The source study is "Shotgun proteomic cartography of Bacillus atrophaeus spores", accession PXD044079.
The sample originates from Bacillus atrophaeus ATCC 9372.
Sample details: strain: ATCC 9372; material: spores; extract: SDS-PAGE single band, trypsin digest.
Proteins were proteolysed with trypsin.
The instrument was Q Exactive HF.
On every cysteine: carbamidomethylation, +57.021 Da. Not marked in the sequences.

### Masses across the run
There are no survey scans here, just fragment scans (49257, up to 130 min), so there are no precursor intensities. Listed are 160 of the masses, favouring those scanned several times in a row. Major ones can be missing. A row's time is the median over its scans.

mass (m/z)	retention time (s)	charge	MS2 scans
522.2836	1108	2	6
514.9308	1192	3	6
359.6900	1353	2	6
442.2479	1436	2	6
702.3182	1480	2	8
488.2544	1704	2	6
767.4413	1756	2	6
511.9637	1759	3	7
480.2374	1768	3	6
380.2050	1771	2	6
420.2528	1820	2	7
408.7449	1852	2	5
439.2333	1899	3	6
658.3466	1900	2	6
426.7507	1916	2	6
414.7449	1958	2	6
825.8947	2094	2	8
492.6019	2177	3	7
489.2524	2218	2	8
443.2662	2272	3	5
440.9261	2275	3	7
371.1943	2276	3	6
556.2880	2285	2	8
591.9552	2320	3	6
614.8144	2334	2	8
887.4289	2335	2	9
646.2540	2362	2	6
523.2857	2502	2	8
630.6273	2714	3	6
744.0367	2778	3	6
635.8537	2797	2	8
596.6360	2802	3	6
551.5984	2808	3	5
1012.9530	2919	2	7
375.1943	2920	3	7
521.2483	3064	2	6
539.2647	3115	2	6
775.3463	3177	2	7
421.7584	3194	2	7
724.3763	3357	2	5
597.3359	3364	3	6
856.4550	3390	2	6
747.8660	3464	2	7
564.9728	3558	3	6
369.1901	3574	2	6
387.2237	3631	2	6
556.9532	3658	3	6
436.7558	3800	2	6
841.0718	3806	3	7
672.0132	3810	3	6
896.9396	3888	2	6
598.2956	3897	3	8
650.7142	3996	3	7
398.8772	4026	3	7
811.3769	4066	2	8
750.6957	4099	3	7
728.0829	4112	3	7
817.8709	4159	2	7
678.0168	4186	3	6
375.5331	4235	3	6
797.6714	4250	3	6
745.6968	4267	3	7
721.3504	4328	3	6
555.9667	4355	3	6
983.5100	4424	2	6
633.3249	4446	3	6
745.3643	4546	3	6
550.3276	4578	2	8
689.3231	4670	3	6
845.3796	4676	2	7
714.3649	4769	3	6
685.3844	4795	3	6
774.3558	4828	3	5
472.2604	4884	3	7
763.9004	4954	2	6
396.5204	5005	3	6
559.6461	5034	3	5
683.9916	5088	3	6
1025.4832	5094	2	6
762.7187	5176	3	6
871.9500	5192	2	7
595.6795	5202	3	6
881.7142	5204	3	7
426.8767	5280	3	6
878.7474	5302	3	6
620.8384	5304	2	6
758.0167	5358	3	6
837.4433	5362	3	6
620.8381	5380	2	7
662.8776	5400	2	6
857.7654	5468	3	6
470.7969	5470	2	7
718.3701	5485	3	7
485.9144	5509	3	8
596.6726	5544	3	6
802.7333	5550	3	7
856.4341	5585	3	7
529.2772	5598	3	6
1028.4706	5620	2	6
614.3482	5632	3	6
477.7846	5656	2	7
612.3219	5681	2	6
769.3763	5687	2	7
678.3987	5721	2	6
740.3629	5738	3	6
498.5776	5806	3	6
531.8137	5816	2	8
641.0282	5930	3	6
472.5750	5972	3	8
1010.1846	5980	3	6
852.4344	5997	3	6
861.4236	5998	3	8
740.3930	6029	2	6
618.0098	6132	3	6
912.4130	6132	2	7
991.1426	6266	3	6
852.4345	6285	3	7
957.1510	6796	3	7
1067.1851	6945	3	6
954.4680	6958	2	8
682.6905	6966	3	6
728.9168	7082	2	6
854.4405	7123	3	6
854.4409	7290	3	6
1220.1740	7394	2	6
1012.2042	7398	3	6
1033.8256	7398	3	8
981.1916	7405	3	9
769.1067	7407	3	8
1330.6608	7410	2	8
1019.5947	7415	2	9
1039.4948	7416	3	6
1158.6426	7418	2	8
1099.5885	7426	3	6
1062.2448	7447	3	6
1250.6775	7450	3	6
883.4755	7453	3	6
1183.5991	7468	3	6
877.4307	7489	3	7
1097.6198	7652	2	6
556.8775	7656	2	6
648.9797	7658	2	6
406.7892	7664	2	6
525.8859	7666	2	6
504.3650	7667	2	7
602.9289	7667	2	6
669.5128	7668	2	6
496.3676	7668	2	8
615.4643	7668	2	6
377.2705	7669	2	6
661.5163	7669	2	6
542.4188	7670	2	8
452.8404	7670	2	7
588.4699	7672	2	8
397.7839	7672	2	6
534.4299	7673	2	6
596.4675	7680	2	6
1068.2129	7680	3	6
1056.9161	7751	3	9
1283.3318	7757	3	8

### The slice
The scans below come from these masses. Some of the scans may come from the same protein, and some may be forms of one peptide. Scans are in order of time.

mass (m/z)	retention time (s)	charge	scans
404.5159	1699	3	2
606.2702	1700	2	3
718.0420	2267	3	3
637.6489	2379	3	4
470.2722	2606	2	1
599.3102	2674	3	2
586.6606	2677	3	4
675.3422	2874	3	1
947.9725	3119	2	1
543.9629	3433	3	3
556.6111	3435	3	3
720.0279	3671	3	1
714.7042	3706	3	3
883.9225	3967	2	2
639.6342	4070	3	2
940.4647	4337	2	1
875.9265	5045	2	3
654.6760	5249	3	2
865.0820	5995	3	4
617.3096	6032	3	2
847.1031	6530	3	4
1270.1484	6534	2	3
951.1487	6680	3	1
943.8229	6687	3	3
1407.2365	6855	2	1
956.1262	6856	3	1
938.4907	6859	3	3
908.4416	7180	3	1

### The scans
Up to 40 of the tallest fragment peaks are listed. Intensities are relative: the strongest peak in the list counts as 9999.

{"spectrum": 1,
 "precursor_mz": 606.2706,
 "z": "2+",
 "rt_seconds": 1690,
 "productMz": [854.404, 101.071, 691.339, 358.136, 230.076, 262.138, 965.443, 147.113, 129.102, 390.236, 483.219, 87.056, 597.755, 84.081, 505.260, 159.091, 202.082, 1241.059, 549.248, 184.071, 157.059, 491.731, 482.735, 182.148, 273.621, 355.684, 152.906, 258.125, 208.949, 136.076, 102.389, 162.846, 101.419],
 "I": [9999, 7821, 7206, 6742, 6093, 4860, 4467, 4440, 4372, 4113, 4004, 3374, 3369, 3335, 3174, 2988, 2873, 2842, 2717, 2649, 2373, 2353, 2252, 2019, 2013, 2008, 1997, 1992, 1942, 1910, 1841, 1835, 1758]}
Best hit: NDQYWDKDK
Assignment confidence: firm, 99%
Close rivals: none close
Assignments:
ion	m/z
imm(K-NH3)	84.08
a1	87.06
imm(Q)	101.07
y1-H2O	129.10
imm(Y)	136.08
y1	147.11
imm(W)	159.09
a2	202.08
b2	230.08
y2	262.14
b3	358.14
y3	390.24
y7-H2O^2+	482.74
y7-NH3^2+	483.22
y7^2+	491.73
y4	505.26
y8^2+	549.25
precursor-NH3^2+	597.76
y5	691.34
y6	854.40
y7-NH3	965.44

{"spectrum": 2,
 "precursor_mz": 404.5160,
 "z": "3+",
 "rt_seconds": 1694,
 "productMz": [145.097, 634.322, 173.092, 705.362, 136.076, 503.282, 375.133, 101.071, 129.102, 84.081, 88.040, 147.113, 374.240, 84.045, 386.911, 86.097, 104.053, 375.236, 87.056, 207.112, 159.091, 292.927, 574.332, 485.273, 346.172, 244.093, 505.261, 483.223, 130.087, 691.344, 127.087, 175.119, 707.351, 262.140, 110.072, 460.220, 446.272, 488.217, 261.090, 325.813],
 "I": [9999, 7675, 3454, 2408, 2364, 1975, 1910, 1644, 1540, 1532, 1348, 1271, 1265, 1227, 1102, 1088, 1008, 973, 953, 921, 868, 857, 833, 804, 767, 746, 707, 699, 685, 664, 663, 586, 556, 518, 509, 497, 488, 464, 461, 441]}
Same neutral mass as scan 1, in a different charge state and at about the same time. Shared peaks include scan 1's y1, y2, y4 and y5.
Best hit: NDQYWDKDK
Assignment confidence: firm, 99%
Close rivals: none close
Assignments:
ion	m/z
imm(Q-NH3)	84.05
imm(K-NH3)	84.08
a1	87.06
imm(D)	88.04
imm(Q)	101.07
y1-H2O	129.10
y1-NH3	130.09
imm(Y)	136.08
y1	147.11
imm(W)	159.09
y2	262.14
y5^2+	346.17
y7-NH3^2+	483.22
y4	505.26
y5	691.34

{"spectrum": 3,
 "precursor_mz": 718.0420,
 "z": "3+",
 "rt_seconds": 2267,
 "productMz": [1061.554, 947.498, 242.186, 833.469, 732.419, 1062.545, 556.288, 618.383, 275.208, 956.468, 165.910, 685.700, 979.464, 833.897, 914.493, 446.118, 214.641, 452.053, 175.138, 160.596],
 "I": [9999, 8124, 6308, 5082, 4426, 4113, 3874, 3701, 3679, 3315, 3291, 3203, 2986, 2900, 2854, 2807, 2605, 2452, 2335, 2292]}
Best hit: LKNINM[+15.9949]TM[+15.9949]INNTNTELKK
Assignment confidence: good, 90%
Close rivals: none close
Assignments:
ion	m/z
b2	242.19
y2	275.21
y5	618.38
y6	732.42
y7	833.47
y14-NH3^2+	833.90
y8	947.50
y9	1061.55

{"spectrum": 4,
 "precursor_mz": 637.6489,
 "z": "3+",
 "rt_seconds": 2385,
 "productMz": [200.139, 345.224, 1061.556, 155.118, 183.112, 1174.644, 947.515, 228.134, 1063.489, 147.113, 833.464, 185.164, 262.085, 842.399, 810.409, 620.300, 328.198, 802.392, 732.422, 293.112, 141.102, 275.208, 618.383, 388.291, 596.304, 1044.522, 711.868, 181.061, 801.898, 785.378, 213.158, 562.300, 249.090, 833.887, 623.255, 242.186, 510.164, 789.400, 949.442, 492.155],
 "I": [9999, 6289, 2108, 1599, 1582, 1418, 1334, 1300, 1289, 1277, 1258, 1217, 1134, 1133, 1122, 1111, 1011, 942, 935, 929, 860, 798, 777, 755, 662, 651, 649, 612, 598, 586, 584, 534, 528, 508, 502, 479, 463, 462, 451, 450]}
Against scan 3, this peptide measures about 241.18 Da lighter. Shared peaks include that scan's y2, y5, y6, y7, y8 and y9.
Best hit: NINM[+15.9949]TM[+15.9949]INNTNTELKK
Assignment confidence: firm, 99%
Close rivals: none close
Assignments:
ion	m/z
y1	147.11
a2	200.14
b2	228.13
int. LK	242.19
int. M[+15.9949]T	249.09
int. NM[+15.9949]	262.09
y2	275.21
y3	388.29
int. NM[+15.9949]TM[+15.9949]	510.16
y5	618.38
y12^2+	711.87
y6	732.42
y13^2+	785.38
y14-CH4SO^2+	810.41
y7	833.46
y14-NH3^2+	833.89
y14^2+	842.40
y8	947.52
y9-NH3	1044.52
y9	1061.56
y10	1174.64

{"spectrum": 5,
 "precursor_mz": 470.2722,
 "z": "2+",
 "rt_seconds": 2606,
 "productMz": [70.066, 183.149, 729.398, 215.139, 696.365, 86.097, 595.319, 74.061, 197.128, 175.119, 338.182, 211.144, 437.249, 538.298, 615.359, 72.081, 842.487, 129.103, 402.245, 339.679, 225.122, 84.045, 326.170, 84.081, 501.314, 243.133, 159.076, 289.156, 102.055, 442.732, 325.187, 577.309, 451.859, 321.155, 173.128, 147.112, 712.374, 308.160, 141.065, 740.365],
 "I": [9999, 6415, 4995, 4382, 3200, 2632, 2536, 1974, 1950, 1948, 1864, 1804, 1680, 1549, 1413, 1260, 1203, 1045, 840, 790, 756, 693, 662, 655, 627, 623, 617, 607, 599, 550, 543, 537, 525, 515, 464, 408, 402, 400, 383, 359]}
Best hit: PLNNVNIR
Assignment confidence: firm, 99%
Close rivals: none close
Assignments:
ion	m/z
imm(P)	70.07
imm(V)	72.08
imm(L/I)	86.10
y1	175.12
a2	183.15
b2	211.14
b3-NH3	308.16
b3	325.19
y3	402.25
y4	501.31
b5	538.30
y5	615.36
y6-NH3	712.37
y6	729.40
y7	842.49

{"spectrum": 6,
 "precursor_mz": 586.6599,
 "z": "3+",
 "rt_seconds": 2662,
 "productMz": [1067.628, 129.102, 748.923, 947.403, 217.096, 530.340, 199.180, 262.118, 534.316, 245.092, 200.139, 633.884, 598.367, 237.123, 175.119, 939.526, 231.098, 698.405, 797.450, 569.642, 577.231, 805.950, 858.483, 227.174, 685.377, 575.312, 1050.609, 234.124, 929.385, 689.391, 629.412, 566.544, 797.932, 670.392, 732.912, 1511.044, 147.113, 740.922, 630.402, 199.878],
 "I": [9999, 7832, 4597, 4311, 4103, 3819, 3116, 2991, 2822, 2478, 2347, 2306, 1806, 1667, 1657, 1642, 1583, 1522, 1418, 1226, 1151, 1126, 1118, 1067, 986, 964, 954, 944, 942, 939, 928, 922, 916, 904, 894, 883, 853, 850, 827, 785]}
Best hit: FNTEAKPLNNVNIRK
Assignment confidence: firm, 99%
Close rivals: none close
Assignments:
ion	m/z
y1-H2O	129.10
y1	147.11
y3-NH3^2+	200.14
int. TE	231.10
a2	234.12
b2-NH3	245.09
b2	262.12
y4	530.34
y9^2+	534.32
y10^2+	598.37
y5	629.41
y11^2+	633.88
y12-H2O^2+	689.39
y12^2+	698.41
y13^2+	748.92
y14^2+	805.95
y9-NH3	1050.61
y9	1067.63

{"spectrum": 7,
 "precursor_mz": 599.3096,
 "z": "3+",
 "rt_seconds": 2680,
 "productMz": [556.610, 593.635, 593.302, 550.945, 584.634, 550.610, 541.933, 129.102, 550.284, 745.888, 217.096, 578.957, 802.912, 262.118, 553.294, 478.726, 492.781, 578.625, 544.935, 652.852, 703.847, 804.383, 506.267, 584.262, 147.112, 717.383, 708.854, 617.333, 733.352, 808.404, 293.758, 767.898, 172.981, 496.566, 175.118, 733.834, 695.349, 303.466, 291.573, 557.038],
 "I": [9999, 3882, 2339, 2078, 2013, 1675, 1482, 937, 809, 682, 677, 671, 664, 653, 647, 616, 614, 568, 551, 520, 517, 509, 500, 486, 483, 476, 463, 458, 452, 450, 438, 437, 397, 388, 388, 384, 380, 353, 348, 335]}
Best hit: none found

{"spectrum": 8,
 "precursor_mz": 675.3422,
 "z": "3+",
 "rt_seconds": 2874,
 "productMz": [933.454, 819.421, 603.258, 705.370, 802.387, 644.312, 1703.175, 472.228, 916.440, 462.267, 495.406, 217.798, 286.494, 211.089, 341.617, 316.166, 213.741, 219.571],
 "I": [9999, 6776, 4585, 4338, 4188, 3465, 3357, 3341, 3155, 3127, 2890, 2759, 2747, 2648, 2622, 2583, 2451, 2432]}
Best hit: LKNINM[+15.9949]TM[+15.9949]INNTNTELK
Assignment confidence: tentative, 60%
Close rivals: other (tentative, 40%)
Assignments:
ion	m/z
y6	705.37
y7-NH3	802.39
y7	819.42
y8-NH3	916.44
y8	933.45

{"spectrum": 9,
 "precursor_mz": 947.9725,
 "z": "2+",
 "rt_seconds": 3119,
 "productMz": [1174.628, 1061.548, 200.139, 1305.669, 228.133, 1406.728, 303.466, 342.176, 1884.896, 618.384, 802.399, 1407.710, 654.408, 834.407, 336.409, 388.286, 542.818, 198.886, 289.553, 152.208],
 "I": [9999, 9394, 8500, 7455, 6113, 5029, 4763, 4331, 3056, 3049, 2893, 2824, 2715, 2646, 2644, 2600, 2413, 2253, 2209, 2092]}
Relative to scan 4, this peptide measures about 15.99 Da lighter. Shared peaks include that scan's b2, y3, y5, y9 and y10. Shifted by that mass, divided by the ion's charge: that scan's y14^2+ to 834.41.
Best hit: NINM[+15.9949]TMINNTNTELKK
Assignment confidence: firm, 98%
Close rivals: none close
Assignments:
ion	m/z
a2	200.14
b2	228.13
b3	342.18
y3	388.29
y5	618.38
y14^2+	834.41
y9	1061.55
y10	1174.63
y11	1305.67
y12	1406.73

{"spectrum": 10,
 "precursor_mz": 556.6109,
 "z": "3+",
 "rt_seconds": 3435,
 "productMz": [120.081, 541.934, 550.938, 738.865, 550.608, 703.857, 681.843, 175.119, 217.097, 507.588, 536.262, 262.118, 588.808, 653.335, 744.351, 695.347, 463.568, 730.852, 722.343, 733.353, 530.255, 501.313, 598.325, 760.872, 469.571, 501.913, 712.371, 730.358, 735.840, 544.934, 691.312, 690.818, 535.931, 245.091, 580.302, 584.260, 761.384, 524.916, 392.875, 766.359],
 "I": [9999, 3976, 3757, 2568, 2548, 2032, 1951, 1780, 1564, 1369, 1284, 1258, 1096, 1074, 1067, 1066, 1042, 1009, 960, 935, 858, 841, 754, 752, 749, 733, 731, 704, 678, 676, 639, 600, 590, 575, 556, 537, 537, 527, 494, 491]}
Best hit: FNTEAKPLNNVNIR, carrying a calcium ion in place of two protons (+37.947 Da) at an undetermined site
Assignment confidence: tentative, 40%
Close rivals: other (tentative, 60%)
Assignments:
ion	m/z
imm(F)	120.08
y1	175.12
b2-NH3	245.09
b2	262.12
y12^3+	469.57
y4	501.31
y13^3+	507.59
precursor-H2O^3+	550.61
precursor-NH3^3+	550.94
b10^2+	584.26
y5-NH3	598.33
y11^2+	653.34
b12^2+	690.82
y12-NH3^2+	695.35
y12^2+	703.86
y6-NH3	712.37
y13^2+	760.87

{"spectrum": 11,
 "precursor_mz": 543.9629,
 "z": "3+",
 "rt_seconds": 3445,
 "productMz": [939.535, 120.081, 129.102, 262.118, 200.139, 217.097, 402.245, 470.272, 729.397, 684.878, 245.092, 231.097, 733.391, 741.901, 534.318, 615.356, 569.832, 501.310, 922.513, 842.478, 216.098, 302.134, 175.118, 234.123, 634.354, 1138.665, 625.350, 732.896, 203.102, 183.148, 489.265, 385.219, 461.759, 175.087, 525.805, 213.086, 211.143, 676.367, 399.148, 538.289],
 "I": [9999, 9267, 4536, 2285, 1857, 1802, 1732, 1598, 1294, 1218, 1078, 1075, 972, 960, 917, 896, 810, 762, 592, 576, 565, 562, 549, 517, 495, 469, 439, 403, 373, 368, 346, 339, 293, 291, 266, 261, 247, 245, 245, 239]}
Relative to scan 6, this peptide measures about 128.09 Da lighter. The peaks in common include scan 6's b2. Moved by the same mass, divided by the ion's charge: scan 6's y4 to 402.25 (y3 here), y5 to 501.31 (y4 here), y9 to 939.54 (y8 here), y9^2+ to 470.27 (y8^2+ here), y10^2+ to 534.32 (y9^2+ here).
Best hit: FNTEAKPLNNVNIR
Assignment confidence: firm, 99%
Close rivals: none close
Assignments:
ion	m/z
imm(F)	120.08
y1	175.12
int. PL-CO	183.15
int. AK	200.14
int. TE-CO	203.10
int. PL	211.14
int. TE-H2O	213.09
int. NT	216.10
int. TE	231.10
a2	234.12
b2-NH3	245.09
b2	262.12
int. TEA	302.13
y3-NH3	385.22
y3	402.25
y8-NH3^2+	461.76
y8^2+	470.27
y4	501.31
y9-NH3^2+	525.81
y9^2+	534.32
precursor-NH3^3+	538.29
y10^2+	569.83
y5	615.36
y11-H2O^2+	625.35
y11^2+	634.35
y12-NH3^2+	676.37
y12^2+	684.88
y6	729.40
y13-H2O^2+	732.90
y13-NH3^2+	733.39
y13^2+	741.90
y7	842.48
y8-NH3	922.51
y8	939.54
y10	1138.67

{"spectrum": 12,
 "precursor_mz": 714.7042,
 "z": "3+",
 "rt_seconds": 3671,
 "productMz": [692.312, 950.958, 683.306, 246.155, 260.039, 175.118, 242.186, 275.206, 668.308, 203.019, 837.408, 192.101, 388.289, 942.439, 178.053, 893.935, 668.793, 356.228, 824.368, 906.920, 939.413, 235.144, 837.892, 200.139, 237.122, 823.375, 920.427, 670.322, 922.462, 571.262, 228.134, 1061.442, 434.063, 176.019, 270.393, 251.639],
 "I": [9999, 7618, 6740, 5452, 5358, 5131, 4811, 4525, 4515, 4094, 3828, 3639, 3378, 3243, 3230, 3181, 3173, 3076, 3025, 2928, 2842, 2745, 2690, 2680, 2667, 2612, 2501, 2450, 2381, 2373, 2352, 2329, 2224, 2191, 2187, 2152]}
Best hit: LKNINMTMINNTNTELKK and a sodium ion in place of a proton (+21.982 Da), position not fixed by the fragments
Assignment confidence: tentative, 40%
Close rivals: other (tentative, 60%)
Assignments:
ion	m/z
b2	242.19
y2	275.21
b3	356.23
y3	388.29
y14^2+	837.41
y15^2+	893.94
y16-NH3^2+	942.44
y16^2+	950.96

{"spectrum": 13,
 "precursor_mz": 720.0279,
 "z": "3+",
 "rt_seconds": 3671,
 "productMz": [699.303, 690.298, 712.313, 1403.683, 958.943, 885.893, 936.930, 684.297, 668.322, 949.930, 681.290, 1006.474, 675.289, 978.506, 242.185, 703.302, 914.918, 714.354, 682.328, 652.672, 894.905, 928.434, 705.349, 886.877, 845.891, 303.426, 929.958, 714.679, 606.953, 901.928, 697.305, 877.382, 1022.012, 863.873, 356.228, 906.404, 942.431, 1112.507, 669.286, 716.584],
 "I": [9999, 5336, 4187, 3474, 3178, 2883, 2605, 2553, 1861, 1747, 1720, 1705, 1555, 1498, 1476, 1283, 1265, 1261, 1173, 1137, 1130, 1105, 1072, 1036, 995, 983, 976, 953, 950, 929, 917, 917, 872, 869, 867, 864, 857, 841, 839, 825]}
Best hit: LKNINMTMINNTNTELKK and a calcium ion in place of two protons (+37.947 Da), position not fixed by the fragments
Assignment confidence: tentative, 40%
Close rivals: other (tentative, 60%)
Assignments:
ion	m/z
b2	242.19
b3	356.23
y17^3+	682.33
precursor-NH3^3+	714.35
b15-NH3^2+	877.38
b15^2+	885.89
y15^2+	901.93
b16^2+	942.43
y16-H2O^2+	949.93
y16^2+	958.94
b17^2+	1006.47

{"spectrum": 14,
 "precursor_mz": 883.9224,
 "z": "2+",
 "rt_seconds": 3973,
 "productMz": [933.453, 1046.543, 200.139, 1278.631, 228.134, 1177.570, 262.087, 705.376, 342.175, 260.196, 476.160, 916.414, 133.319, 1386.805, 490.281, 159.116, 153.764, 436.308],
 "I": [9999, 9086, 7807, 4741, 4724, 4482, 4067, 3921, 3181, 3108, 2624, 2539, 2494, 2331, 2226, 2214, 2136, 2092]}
Compared with scan 9, the neutral mass is about 128.10 Da lighter. The peaks in common include scan 9's b2 and b3. Moved by the same mass: scan 9's y5 to 490.28 (y4 here), y9 to 933.45 (y8 here), y10 to 1046.54 (y9 here), y11 to 1177.57 (y10 here), y12 to 1278.63 (y11 here).
Best hit: NINM[+15.9949]TMINNTNTELK
Assignment confidence: firm, 99%
Close rivals: none close
Assignments:
ion	m/z
a2	200.14
b2	228.13
y2	260.20
int. NM[+15.9949]	262.09
b3	342.18
y4	490.28
y6	705.38
y8	933.45
y9	1046.54
y10	1177.57
y11	1278.63

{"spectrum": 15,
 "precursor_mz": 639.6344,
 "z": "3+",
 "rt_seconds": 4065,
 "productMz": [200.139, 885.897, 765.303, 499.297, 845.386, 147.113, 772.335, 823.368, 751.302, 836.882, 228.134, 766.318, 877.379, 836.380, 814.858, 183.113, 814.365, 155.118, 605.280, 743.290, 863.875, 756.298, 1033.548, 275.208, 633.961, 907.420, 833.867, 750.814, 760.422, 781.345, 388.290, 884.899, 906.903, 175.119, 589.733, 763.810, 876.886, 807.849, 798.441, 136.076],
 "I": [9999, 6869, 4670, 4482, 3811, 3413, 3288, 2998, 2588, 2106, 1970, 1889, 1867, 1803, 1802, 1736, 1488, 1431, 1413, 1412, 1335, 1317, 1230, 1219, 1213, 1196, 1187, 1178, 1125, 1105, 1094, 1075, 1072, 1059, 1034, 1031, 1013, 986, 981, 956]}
Best hit: NINMTMINNTNTELKK with a calcium ion in place of two protons (+37.947 Da) (unlocalised)
Assignment confidence: tentative, 40%
Close rivals: other (tentative, 60%)
Assignments:
ion	m/z
y1	147.11
a2	200.14
b2	228.13
y2	275.21
y3	388.29
precursor-NH3^3+	633.96
y14-H2O^2+	836.38
y14-H2O^2+ isotope	836.88
y14^2+	845.39
b15-H2O^2+	876.89
b15-NH3^2+	877.38
b15^2+	885.90

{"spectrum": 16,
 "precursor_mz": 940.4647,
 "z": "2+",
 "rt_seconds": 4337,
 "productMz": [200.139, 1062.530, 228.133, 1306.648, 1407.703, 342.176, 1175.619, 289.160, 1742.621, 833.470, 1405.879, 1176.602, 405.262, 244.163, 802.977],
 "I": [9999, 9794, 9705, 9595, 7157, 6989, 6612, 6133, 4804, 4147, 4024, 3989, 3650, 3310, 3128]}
Best hit: NINMTMINN[+0.9840]TNTELKK
Assignment confidence: fair, 80%
Close rivals: NINMTMIN[+0.9840]NTNTELKK (speculative, 5%)
Assignments under the best match:
ion	m/z
a2	200.14
b2	228.13
b3	342.18
y7	833.47
y9	1062.53
y10	1175.62
y11	1306.65
y12	1407.70

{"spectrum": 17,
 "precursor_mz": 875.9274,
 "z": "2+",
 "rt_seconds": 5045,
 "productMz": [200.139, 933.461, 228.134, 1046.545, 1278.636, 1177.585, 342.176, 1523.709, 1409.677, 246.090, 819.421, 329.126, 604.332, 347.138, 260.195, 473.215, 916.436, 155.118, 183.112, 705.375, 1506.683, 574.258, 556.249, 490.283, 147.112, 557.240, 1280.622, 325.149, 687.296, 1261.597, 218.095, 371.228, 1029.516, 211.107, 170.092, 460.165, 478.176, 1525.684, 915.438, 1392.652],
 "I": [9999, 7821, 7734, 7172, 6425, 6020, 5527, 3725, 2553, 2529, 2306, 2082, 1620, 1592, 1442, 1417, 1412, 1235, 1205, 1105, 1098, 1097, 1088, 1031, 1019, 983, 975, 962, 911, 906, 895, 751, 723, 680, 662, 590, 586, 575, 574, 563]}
Against scan 14, this peptide measures about 15.99 Da lighter. The peaks in common include that scan's b3, y2, y4, y6, y8, y9, y10 and y11.
Best hit: NINMTMINNTNTELK
Assignment confidence: firm, 99%
Close rivals: none close
Assignments:
ion	m/z
y1	147.11
a2	200.14
b2-NH3	211.11
int. NM-CO	218.10
b2	228.13
int. NM	246.09
y2	260.20
b3-NH3	325.15
int. NMT-H2O	329.13
b3	342.18
int. NMT	347.14
y3-H2O	371.23
b4	473.22
int. NMTM	478.18
y4	490.28
b5-H2O	556.25
b5-NH3	557.24
b5	574.26
y5	604.33
b6-H2O	687.30
y6	705.38
y7	819.42
y8-H2O	915.44
y8-NH3	916.44
y8	933.46
y9-NH3	1029.52
y9	1046.55
y10	1177.59
y11-NH3	1261.60
y11	1278.64
y12-NH3	1392.65
y12	1409.68
y13-NH3	1506.68
y13	1523.71

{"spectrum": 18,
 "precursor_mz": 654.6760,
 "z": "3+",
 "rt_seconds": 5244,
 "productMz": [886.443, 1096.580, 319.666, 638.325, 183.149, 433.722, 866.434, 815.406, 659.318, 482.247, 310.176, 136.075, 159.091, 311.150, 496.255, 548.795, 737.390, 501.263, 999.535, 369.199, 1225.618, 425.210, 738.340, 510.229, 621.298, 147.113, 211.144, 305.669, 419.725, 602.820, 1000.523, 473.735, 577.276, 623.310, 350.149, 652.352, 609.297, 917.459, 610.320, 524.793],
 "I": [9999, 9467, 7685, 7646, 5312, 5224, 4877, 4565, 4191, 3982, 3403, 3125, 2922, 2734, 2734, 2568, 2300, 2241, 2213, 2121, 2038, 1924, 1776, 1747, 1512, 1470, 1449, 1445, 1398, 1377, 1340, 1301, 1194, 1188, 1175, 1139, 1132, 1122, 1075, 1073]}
Best hit: KDGSLHVEPIAGVYWYK
Assignment confidence: firm, 99%
Close rivals: none close
Assignments:
ion	m/z
imm(Y)	136.08
y1	147.11
imm(W)	159.09
int. PI-CO	183.15
int. PI	211.14
y2	310.18
b6-NH3^2+	311.15
b6^2+	319.67
int. YW	350.15
b7^2+	369.20
b8-NH3^2+	425.21
b8^2+	433.72
b9-NH3^2+	473.74
b9^2+	482.25
y3	496.26
b5	501.26
y9^2+	548.80
b12^2+	602.82
b6-NH3	621.30
b6	638.33
b13^2+	652.35
y4	659.32
b7	737.39
y6	815.41
b8	866.43
y7	886.44
y16^2+	917.46
y8	999.54
y9	1096.58
y10	1225.62

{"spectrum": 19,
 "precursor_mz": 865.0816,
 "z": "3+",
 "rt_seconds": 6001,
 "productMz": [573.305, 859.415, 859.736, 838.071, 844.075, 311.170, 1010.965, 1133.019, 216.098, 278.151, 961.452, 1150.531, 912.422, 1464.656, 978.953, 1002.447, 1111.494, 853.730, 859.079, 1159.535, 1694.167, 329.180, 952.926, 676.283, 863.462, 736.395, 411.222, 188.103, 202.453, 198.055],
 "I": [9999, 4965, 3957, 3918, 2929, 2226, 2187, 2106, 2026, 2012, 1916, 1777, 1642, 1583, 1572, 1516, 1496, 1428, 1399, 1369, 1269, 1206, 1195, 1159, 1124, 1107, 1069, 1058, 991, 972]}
Best hit: QSIVENVTQGEQIPAM[+15.9949]AAVPPTMK with a calcium ion in place of two protons (+37.947 Da); the site is not settled
Assignment confidence: tentative, 40%
Close rivals: other (tentative, 60%)
Assignments:
ion	m/z
a2	188.10
b2	216.10
y2	278.15
b3-H2O	311.17
b3	329.18
b4-NH3	411.22
y5	573.31
precursor-H2O^3+	859.08
precursor-NH3^3+	859.42
y17^2+	912.42
y18-H2O^2+	952.93
y21^2+	1133.02
b13	1464.66

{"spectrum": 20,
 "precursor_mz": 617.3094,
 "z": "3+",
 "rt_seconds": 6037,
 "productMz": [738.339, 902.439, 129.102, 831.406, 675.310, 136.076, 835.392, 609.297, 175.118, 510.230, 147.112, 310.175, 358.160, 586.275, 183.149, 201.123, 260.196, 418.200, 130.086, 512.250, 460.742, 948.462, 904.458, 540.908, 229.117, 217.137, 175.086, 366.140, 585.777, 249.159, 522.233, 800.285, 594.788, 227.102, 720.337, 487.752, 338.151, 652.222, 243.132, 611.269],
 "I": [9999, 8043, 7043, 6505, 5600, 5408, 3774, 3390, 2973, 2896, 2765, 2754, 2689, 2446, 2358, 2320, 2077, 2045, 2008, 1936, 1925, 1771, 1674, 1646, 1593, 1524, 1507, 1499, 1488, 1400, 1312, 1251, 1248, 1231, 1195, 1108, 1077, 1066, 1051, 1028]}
Best hit: DGSLHVEPIAGVYW[+15.9949]YK
Assignment confidence: good, 90%
Close rivals: none close
Assignments:
ion	m/z
y1-H2O	129.10
y1-NH3	130.09
imm(Y)	136.08
y1	147.11
int. SL	201.12
int. EP	227.10
int. VE	229.12
y2	310.18
b8^2+	418.20
b5	510.23
y3	512.25
int. GVYW[+15.9949]	522.23
b6	609.30
y4	675.31
b7	738.34
y6	831.41
b8	835.39
y7	902.44

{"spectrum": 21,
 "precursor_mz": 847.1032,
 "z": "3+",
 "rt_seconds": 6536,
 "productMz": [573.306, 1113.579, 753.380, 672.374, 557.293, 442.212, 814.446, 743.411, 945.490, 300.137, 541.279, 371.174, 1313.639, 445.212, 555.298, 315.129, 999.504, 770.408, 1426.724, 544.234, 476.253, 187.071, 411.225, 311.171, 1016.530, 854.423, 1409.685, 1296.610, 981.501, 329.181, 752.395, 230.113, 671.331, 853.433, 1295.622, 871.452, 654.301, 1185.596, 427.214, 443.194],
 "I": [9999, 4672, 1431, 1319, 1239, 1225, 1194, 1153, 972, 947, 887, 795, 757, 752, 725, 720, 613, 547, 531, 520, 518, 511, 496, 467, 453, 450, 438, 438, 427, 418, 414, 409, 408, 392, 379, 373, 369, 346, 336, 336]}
Best hit: QSIVENVTQGEQIPAMAAVPPTMK
Assignment confidence: firm, 99%
Close rivals: none close
Assignments:
ion	m/z
int. GE	187.07
int. TQ	230.11
int. PAM	300.14
b3-H2O	311.17
int. QGE	315.13
b3	329.18
int. PAMA	371.17
b4-NH3	411.23
int. PAMAA	442.21
y4	476.25
int. PAMAAV	541.28
y5-H2O	555.30
b5	557.29
y5	573.31
b6-NH3	654.30
b6	671.33
y6	672.37
y7	743.41
b7-H2O	752.40
b7-NH3	753.38
b7	770.41
y8	814.45
b8-H2O	853.43
b8-NH3	854.42
b8	871.45
y9	945.49
b9-H2O	981.50
b9	999.50
y10	1016.53
y11	1113.58
b12-H2O	1295.62
b12-NH3	1296.61
b12	1313.64
b13-NH3	1409.69
b13	1426.72

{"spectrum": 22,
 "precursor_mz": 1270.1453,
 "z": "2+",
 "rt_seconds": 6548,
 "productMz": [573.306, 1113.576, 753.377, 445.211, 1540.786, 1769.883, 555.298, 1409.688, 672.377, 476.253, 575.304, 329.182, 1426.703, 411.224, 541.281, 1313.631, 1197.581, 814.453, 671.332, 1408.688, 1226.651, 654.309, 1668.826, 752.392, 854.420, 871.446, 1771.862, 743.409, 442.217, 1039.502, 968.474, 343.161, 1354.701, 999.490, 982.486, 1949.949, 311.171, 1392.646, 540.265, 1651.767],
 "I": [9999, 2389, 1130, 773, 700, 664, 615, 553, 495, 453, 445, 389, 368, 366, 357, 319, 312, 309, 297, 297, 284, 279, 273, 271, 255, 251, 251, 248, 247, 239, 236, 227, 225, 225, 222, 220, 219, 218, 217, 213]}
The same neutral mass as scan 21, at another charge and at about the same time. Recurring here: scan 21's b12, b13, y4, y5, y6, y7, y8 and y11.
Best hit: QSIVENVTQGEQIPAMAAVPPTMK
Assignment confidence: firm, 99%
Close rivals: none close
Assignments:
ion	m/z
b3-H2O	311.17
b3	329.18
int. VEN	343.16
b4-NH3	411.22
y4	476.25
b5-NH3	540.27
int. PAMAAV	541.28
y5-H2O	555.30
y5	573.31
b6-NH3	654.31
b6	671.33
y6	672.38
y7	743.41
b7-H2O	752.39
b7-NH3	753.38
y8	814.45
b8-NH3	854.42
b8	871.45
b9-NH3	982.49
y10-NH3	999.49
b10-NH3	1039.50
y11	1113.58
y12	1226.65
b12	1313.63
y13	1354.70
b13-H2O	1408.69
b13-NH3	1409.69
b13	1426.70
y15	1540.79
y16	1668.83
y17	1769.88
b19-NH3	1949.95

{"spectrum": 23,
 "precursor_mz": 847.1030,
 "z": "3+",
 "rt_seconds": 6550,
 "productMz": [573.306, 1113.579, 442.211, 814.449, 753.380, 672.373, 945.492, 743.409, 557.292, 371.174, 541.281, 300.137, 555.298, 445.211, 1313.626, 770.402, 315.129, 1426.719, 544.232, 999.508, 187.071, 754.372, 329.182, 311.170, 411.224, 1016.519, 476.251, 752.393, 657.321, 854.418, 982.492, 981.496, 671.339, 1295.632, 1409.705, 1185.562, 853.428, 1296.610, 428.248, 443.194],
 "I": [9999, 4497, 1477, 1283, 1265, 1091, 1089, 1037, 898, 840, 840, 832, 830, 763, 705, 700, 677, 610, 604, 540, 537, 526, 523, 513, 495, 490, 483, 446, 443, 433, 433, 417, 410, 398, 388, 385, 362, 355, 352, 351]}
Same precursor as scan 21 and at about the same time. The peaks in common include that scan's y4, y5, y6, y7, y8, y9, y10 and y11.
Best hit: QSIVENVTQGEQIPAMAAVPPTMK
Assignment confidence: firm, 99%
Close rivals: none close
Assignments:
ion	m/z
int. GE	187.07
int. PAM	300.14
b3-H2O	311.17
int. QGE	315.13
b3	329.18
int. PAMA	371.17
b4-NH3	411.22
b4	428.25
int. PAMAA	442.21
y4	476.25
int. PAMAAV	541.28
y5-H2O	555.30
b5	557.29
y5	573.31
b6	671.34
y6	672.37
y7	743.41
b7-H2O	752.39
b7-NH3	753.38
b7	770.40
y8	814.45
b8-H2O	853.43
b8-NH3	854.42
y9	945.49
b9-H2O	981.50
b9-NH3	982.49
b9	999.51
y10	1016.52
y11	1113.58
b11	1185.56
b12-H2O	1295.63
b12-NH3	1296.61
b12	1313.63
b13-NH3	1409.71
b13	1426.72

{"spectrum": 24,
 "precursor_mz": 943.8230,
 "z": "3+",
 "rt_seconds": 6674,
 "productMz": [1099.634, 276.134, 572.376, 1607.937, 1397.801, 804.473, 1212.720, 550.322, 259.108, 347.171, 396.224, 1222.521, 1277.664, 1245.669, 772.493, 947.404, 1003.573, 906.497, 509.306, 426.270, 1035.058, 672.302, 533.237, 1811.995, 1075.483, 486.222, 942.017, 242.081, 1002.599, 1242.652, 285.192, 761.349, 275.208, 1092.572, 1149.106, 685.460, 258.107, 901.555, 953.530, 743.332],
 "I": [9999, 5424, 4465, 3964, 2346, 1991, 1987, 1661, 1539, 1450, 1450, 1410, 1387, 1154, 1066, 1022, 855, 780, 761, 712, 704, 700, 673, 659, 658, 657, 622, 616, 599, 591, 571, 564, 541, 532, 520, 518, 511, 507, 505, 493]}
Best hit: FQAGELDWAGM[+15.9949]PLGQLPTESLPSLKK
Assignment confidence: firm, 99%
Close rivals: none close
Assignments:
ion	m/z
int. AGE	258.11
b2-NH3	259.11
y2	275.21
b2	276.13
b3	347.17
int. PLGQ	396.22
int. PSLK	426.27
int. PLGQL	509.31
b5	533.24
y10^2+	550.32
y5	572.38
y6	685.46
b7-H2O	743.33
b7	761.35
y7	772.49
y15^2+	804.47
y17^2+	906.50
y18^2+	942.02
y19^2+	1035.06
b10	1075.48
y20^2+	1092.57
y10	1099.63
y21^2+	1149.11
y11	1212.72
b11	1222.52
y24-CH4SO^2+	1245.67
y24^2+	1277.66
y13	1397.80
y15	1607.94
y17	1812.00

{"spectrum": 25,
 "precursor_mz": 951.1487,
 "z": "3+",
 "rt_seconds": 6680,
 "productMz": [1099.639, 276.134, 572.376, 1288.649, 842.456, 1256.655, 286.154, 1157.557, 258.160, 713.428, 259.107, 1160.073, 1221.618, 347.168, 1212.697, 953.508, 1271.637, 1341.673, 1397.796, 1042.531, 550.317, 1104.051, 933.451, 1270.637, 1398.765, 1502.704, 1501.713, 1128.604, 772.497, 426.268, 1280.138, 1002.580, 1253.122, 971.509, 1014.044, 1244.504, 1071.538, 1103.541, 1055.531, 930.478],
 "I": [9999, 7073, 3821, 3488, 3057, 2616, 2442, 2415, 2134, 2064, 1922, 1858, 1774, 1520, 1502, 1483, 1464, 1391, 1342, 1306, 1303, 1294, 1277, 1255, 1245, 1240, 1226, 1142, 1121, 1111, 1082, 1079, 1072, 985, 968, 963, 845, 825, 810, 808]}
Best hit: FQAGELDWAGM[+15.9949]PLGQLPTESLPSLKK and a sodium ion in place of a proton (+21.982 Da), position not fixed by the fragments
Assignment confidence: speculative, 35%
Close rivals: other (fair, 65%)
Assignments:
ion	m/z
b2-NH3	259.11
b2	276.13
b3	347.17
int. PSLK	426.27
y10^2+	550.32
y5	572.38
y7	772.50
y9	1002.58
y10	1099.64
y20^2+	1103.54
y20^2+ isotope	1104.05
y11	1212.70
b11	1244.50
y23^2+	1253.12
y24-CH4SO^2+	1256.66
y24-NH3^2+	1280.14
y24^2+	1288.65
y13	1397.80

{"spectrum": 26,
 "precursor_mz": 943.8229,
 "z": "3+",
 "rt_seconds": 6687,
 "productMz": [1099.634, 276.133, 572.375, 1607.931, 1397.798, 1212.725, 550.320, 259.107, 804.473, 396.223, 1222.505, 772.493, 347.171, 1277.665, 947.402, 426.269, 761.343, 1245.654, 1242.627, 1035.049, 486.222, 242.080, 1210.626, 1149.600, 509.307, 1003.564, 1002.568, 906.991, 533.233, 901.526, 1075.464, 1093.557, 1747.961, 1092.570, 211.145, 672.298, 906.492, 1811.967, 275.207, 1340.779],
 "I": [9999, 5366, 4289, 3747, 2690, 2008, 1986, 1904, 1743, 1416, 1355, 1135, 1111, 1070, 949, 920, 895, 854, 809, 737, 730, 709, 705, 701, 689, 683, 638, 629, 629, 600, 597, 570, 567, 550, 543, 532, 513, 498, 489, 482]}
Same precursor as scan 24 and at about the same time. The peaks in common include scan 24's y13, y15, y15^2+, y17, y17^2+, y19^2+, y20^2+ and y24^2+.
Best hit: FQAGELDWAGM[+15.9949]PLGQLPTESLPSLKK
Assignment confidence: firm, 99%
Close rivals: none close
Assignments:
ion	m/z
int. PL	211.15
b2-NH3	259.11
y2	275.21
b2	276.13
b3	347.17
int. PLGQ	396.22
int. PSLK	426.27
int. PLGQL	509.31
b5	533.23
y10^2+	550.32
y5	572.38
b7	761.34
y7	772.49
y15^2+	804.47
y8	901.53
y17^2+	906.49
y17^2+ isotope	906.99
y9	1002.57
y9 isotope	1003.56
y19^2+	1035.05
b10	1075.46
y20^2+	1092.57
y10	1099.63
y11	1212.73
b11	1222.51
y24^2+	1277.67
y12	1340.78
y13	1397.80
y15	1607.93
y17	1811.97

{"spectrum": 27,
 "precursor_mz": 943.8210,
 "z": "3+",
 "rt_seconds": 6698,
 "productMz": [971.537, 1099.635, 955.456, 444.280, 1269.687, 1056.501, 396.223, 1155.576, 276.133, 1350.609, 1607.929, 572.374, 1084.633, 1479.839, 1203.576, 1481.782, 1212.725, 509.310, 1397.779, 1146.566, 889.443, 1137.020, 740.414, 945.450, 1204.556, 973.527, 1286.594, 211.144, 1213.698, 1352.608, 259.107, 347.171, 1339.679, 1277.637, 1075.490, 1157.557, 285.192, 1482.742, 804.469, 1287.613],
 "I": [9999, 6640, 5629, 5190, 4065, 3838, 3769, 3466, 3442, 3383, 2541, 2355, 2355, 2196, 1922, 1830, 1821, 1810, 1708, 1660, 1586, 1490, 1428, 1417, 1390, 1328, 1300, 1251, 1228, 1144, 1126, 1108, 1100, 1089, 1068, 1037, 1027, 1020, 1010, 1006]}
Best hit: KFQAGELDWAGM[+15.9949]PLGQLPTESLPSLK
Assignment confidence: fair, 80%
Close rivals: FQAGELDWAGM[+15.9949]PLGQLPTESLPSLKK (speculative, 5%)
Assignments under the best match:
ion	m/z
int. FQA	347.17
int. PLGQ	396.22
y4	444.28
int. PLGQL	509.31
y14^2+	740.41
b8	889.44
y9	971.54
y10	1084.63
b10	1146.57
b11	1203.58
y12	1269.69
y24^2+	1277.64
b12	1350.61
y14	1479.84

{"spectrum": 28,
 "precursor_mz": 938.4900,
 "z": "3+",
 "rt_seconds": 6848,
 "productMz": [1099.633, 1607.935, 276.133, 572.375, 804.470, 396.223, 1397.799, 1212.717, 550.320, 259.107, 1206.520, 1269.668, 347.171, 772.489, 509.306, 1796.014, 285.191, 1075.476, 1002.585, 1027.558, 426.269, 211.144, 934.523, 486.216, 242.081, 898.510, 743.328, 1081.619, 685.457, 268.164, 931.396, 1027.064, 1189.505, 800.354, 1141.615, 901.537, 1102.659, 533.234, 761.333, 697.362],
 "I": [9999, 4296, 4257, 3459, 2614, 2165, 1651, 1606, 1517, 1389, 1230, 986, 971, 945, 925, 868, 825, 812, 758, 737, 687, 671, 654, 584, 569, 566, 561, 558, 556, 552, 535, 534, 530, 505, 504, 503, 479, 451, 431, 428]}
Against scan 26, the neutral mass is about 16.00 Da lighter. The peaks in common include scan 26's y8, y9, y10, y10^2+, y11, y13, y15 and y15^2+. Moved by the same mass, divided by the ion's charge: scan 26's b11 to 1206.52, y17^2+ to 898.51, y19^2+ to 1027.06, y24^2+ to 1269.67.
Best hit: FQAGELDWAGMPLGQLPTESLPSLKK
Assignment confidence: firm, 99%
Close rivals: none close
Assignments:
ion	m/z
int. PL	211.14
b2-NH3	259.11
int. PLG	268.16
b2	276.13
b3	347.17
int. PLGQ	396.22
int. PSLK	426.27
int. PLGQL	509.31
b5	533.23
y10^2+	550.32
y5	572.38
y6	685.46
b7-H2O	743.33
y7	772.49
y15^2+	804.47
y17^2+	898.51
y8	901.54
y9	1002.59
y19^2+	1027.06
y19^2+ isotope	1027.56
b10	1075.48
y10-H2O	1081.62
y10	1099.63
b11-NH3	1189.51
b11	1206.52
y11	1212.72
y24^2+	1269.67
y13	1397.80
y15	1607.94
y17	1796.01

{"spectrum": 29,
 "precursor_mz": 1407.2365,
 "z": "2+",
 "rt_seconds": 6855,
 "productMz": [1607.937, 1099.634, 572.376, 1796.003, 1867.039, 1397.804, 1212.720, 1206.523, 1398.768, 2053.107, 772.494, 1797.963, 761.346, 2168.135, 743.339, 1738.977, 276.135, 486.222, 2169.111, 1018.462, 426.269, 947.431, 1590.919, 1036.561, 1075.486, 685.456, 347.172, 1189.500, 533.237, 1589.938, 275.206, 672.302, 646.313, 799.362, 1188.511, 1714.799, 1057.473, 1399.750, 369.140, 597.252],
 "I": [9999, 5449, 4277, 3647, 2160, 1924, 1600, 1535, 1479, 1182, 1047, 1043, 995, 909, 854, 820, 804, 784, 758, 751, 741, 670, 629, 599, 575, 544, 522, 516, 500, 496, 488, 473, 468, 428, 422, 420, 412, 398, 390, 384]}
The same neutral mass as scan 28, in a different charge state and at about the same time. The peaks in common include scan 28's y5, y6, y7, y10, y11, y13, y15 and y17.
Best hit: FQAGELDWAGMPLGQLPTESLPSLKK
Assignment confidence: firm, 99%
Close rivals: none close
Assignments:
ion	m/z
y2	275.21
b2	276.14
b3	347.17
int. PSLK	426.27
b5	533.24
y5	572.38
b6	646.31
y6	685.46
b7-H2O	743.34
b7	761.35
y7	772.49
b8	947.43
b9	1018.46
b10-H2O	1057.47
b10	1075.49
y10	1099.63
b11-H2O	1188.51
b11-NH3	1189.50
b11	1206.52
y11	1212.72
y13	1397.80
y15-H2O	1589.94
y15-NH3	1590.92
y15	1607.94
y16	1738.98
y17	1796.00
y18	1867.04
y19	2053.11
y20	2168.14

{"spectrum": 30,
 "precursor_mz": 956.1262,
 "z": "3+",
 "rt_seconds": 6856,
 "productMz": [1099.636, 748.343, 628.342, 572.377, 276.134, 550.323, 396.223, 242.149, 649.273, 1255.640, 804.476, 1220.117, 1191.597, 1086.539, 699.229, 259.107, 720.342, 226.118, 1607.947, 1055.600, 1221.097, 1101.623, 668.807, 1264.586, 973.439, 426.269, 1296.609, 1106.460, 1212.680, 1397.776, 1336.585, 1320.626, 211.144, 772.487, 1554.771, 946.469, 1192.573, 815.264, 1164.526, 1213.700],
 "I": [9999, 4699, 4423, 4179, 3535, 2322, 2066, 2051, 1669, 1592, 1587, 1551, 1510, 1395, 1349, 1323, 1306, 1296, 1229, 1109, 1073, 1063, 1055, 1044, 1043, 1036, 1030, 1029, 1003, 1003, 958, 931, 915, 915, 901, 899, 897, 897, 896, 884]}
Best hit: FQAGELDWAGMPLGQLPTESLPSLKK and an iron(III) ion in place of three protons (+52.911 Da), position not fixed by the fragments
Assignment confidence: tentative, 40%
Close rivals: other (tentative, 60%)
Assignments:
ion	m/z
b2-NH3	259.11
b2	276.13
int. PLGQ	396.22
int. PSLK	426.27
y10^2+	550.32
y5	572.38
b6	699.23
y7	772.49
y15^2+	804.48
y10	1099.64
y13	1397.78
y15	1607.95

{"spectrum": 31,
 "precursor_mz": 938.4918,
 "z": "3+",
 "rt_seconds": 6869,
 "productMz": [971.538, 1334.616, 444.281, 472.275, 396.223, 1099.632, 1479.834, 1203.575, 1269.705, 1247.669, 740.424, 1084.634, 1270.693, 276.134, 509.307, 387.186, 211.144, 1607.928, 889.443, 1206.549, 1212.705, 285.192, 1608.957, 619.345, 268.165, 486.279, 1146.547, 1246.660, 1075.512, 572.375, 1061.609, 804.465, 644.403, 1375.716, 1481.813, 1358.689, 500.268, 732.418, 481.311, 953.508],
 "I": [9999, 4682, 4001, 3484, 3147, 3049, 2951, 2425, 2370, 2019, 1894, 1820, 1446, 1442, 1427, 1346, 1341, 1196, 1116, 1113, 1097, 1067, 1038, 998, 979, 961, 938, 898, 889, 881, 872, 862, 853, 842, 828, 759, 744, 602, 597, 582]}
Best hit: KFQAGELDWAGMPLGQLPTESLPSLK
Assignment confidence: good, 90%
Close rivals: none close
Assignments:
ion	m/z
int. PL	211.14
int. PLG	268.17
int. FQ	276.13
int. PLGQ	396.22
y4	444.28
y9^2+	486.28
int. PLGQL	509.31
y6	644.40
y14^2+	740.42
b8	889.44
y9	971.54
b9	1075.51
y10	1084.63
b10	1146.55
b11	1203.58
y11	1212.71
y12	1269.71
b12	1334.62
y14	1479.83

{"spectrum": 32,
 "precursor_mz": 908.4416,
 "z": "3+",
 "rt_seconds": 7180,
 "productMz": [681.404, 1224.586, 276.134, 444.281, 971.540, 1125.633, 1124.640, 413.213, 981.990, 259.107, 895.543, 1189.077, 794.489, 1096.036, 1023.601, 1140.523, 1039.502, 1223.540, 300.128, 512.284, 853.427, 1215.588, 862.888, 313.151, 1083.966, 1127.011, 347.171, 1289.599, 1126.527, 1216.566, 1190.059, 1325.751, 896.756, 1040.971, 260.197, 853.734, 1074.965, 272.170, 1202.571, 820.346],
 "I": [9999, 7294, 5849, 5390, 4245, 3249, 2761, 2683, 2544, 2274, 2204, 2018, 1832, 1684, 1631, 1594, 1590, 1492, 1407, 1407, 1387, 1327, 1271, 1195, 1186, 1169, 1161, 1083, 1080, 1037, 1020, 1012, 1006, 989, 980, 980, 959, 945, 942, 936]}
Best hit: FQAGELDWAGMPLGQLPTESLPSLK plus a calcium ion in place of two protons (+37.947 Da), site not determined
Assignment confidence: tentative, 40%
Close rivals: other (tentative, 60%)
Assignments:
ion	m/z
b2-NH3	259.11
y2	260.20
b2	276.13
b3	347.17
y4	444.28
y16^2+	853.43
y18^2+	981.99
y19^2+	1039.50
y20^2+	1096.04
y22^2+	1189.08
y23-H2O^2+	1215.59
y23^2+	1224.59

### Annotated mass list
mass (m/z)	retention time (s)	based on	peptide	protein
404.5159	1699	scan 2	NDQYWDKDK	Oligopeptide ABC transporter (Binding lipoprotein) (A0ABM5LUU7)
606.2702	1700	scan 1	NDQYWDKDK	Oligopeptide ABC transporter (Binding lipoprotein) (A0ABM5LUU7)
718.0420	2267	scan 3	LKNINM[+15.9949]TM[+15.9949]INNTNTELKK	Oligopeptide ABC transporter (Binding lipoprotein) (A0ABM5LUU7)
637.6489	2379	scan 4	NINM[+15.9949]TM[+15.9949]INNTNTELKK	Oligopeptide ABC transporter (Binding lipoprotein) (A0ABM5LUU7)
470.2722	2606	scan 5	PLNNVNIR	Oligopeptide ABC transporter (Binding lipoprotein) (A0ABM5LUU7)
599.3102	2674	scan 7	unknown	-
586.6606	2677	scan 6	FNTEAKPLNNVNIRK	Oligopeptide ABC transporter (Binding lipoprotein) (A0ABM5LUU7)
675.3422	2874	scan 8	LKNINM[+15.9949]TM[+15.9949]INNTNTELK (uncertain)	Oligopeptide ABC transporter (Binding lipoprotein) (A0ABM5LUU7), if the peptide is right
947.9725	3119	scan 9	NINM[+15.9949]TMINNTNTELKK	Oligopeptide ABC transporter (Binding lipoprotein) (A0ABM5LUU7)
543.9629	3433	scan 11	FNTEAKPLNNVNIR	Oligopeptide ABC transporter (Binding lipoprotein) (A0ABM5LUU7)
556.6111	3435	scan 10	FNTEAKPLNNVNIR, carrying a calcium ion in place of two protons (+37.947 Da) at an undetermined site (only a guess)	Oligopeptide ABC transporter (Binding lipoprotein) (A0ABM5LUU7), if the peptide is right
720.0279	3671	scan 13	LKNINMTMINNTNTELKK and a calcium ion in place of two protons (+37.947 Da), position not fixed by the fragments (only a guess)	Oligopeptide ABC transporter (Binding lipoprotein) (A0ABM5LUU7), if the peptide is right
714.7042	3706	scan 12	LKNINMTMINNTNTELKK and a sodium ion in place of a proton (+21.982 Da), position not fixed by the fragments (only a guess)	Oligopeptide ABC transporter (Binding lipoprotein) (A0ABM5LUU7), if the peptide is right
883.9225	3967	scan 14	NINM[+15.9949]TMINNTNTELK	Oligopeptide ABC transporter (Binding lipoprotein) (A0ABM5LUU7)
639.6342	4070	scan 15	NINMTMINNTNTELKK with a calcium ion in place of two protons (+37.947 Da) (unlocalised) (only a guess)	Oligopeptide ABC transporter (Binding lipoprotein) (A0ABM5LUU7), if the peptide is right
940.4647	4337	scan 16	NINMTMINN[+0.9840]TNTELKK (site uncertain)	Oligopeptide ABC transporter (Binding lipoprotein) (A0ABM5LUU7)
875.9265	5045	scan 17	NINMTMINNTNTELK	Oligopeptide ABC transporter (Binding lipoprotein) (A0ABM5LUU7)
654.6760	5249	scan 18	KDGSLHVEPIAGVYWYK	Oligopeptide ABC transporter (Binding lipoprotein) (A0ABM5LUU7)
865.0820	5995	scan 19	QSIVENVTQGEQIPAM[+15.9949]AAVPPTMK and a calcium ion in place of two protons (+37.947 Da), position not fixed by the fragments (only a guess)	Oligopeptide ABC transporter (Binding lipoprotein) (A0ABM5LUU7), if the peptide is right
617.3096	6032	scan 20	DGSLHVEPIAGVYW[+15.9949]YK	Oligopeptide ABC transporter (Binding lipoprotein) (A0ABM5LUU7)
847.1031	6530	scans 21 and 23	QSIVENVTQGEQIPAMAAVPPTMK	Oligopeptide ABC transporter (Binding lipoprotein) (A0ABM5LUU7)
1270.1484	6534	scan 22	QSIVENVTQGEQIPAMAAVPPTMK	Oligopeptide ABC transporter (Binding lipoprotein) (A0ABM5LUU7)
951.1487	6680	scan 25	FQAGELDWAGM[+15.9949]PLGQLPTESLPSLKK plus a sodium ion in place of a proton (+21.982 Da), site not determined (only a guess)	Oligopeptide ABC transporter (Binding lipoprotein) (A0ABM5LUU7), if the peptide is right
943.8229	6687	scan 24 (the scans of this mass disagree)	FQAGELDWAGM[+15.9949]PLGQLPTESLPSLKK	Oligopeptide ABC transporter (Binding lipoprotein) (A0ABM5LUU7)
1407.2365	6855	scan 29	FQAGELDWAGMPLGQLPTESLPSLKK	Oligopeptide ABC transporter (Binding lipoprotein) (A0ABM5LUU7)
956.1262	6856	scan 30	FQAGELDWAGMPLGQLPTESLPSLKK and an iron(III) ion in place of three protons (+52.911 Da), position not fixed by the fragments (only a guess)	Oligopeptide ABC transporter (Binding lipoprotein) (A0ABM5LUU7), if the peptide is right
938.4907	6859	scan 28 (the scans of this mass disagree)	FQAGELDWAGMPLGQLPTESLPSLKK	Oligopeptide ABC transporter (Binding lipoprotein) (A0ABM5LUU7)
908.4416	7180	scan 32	FQAGELDWAGMPLGQLPTESLPSLK with a calcium ion in place of two protons (+37.947 Da); the site is not settled (only a guess)	Oligopeptide ABC transporter (Binding lipoprotein) (A0ABM5LUU7), if the peptide is right

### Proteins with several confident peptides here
- Scans 1, 2, 3, 4, 5, 6, 9, 11, 14, 16, 17, 18, 20, 21, 22, 23, 24, 26, 28, 29 and 31: 12 peptides of Oligopeptide ABC transporter (Binding lipoprotein) (BATR1942_03350, A0ABM5LUU7). These scans cover residues 234-242, 245-319 and 328-351 of its 545 residues. Scans 8, 10, 12, 13, 15, 19, 25, 27, 30 and 32 may belong here too.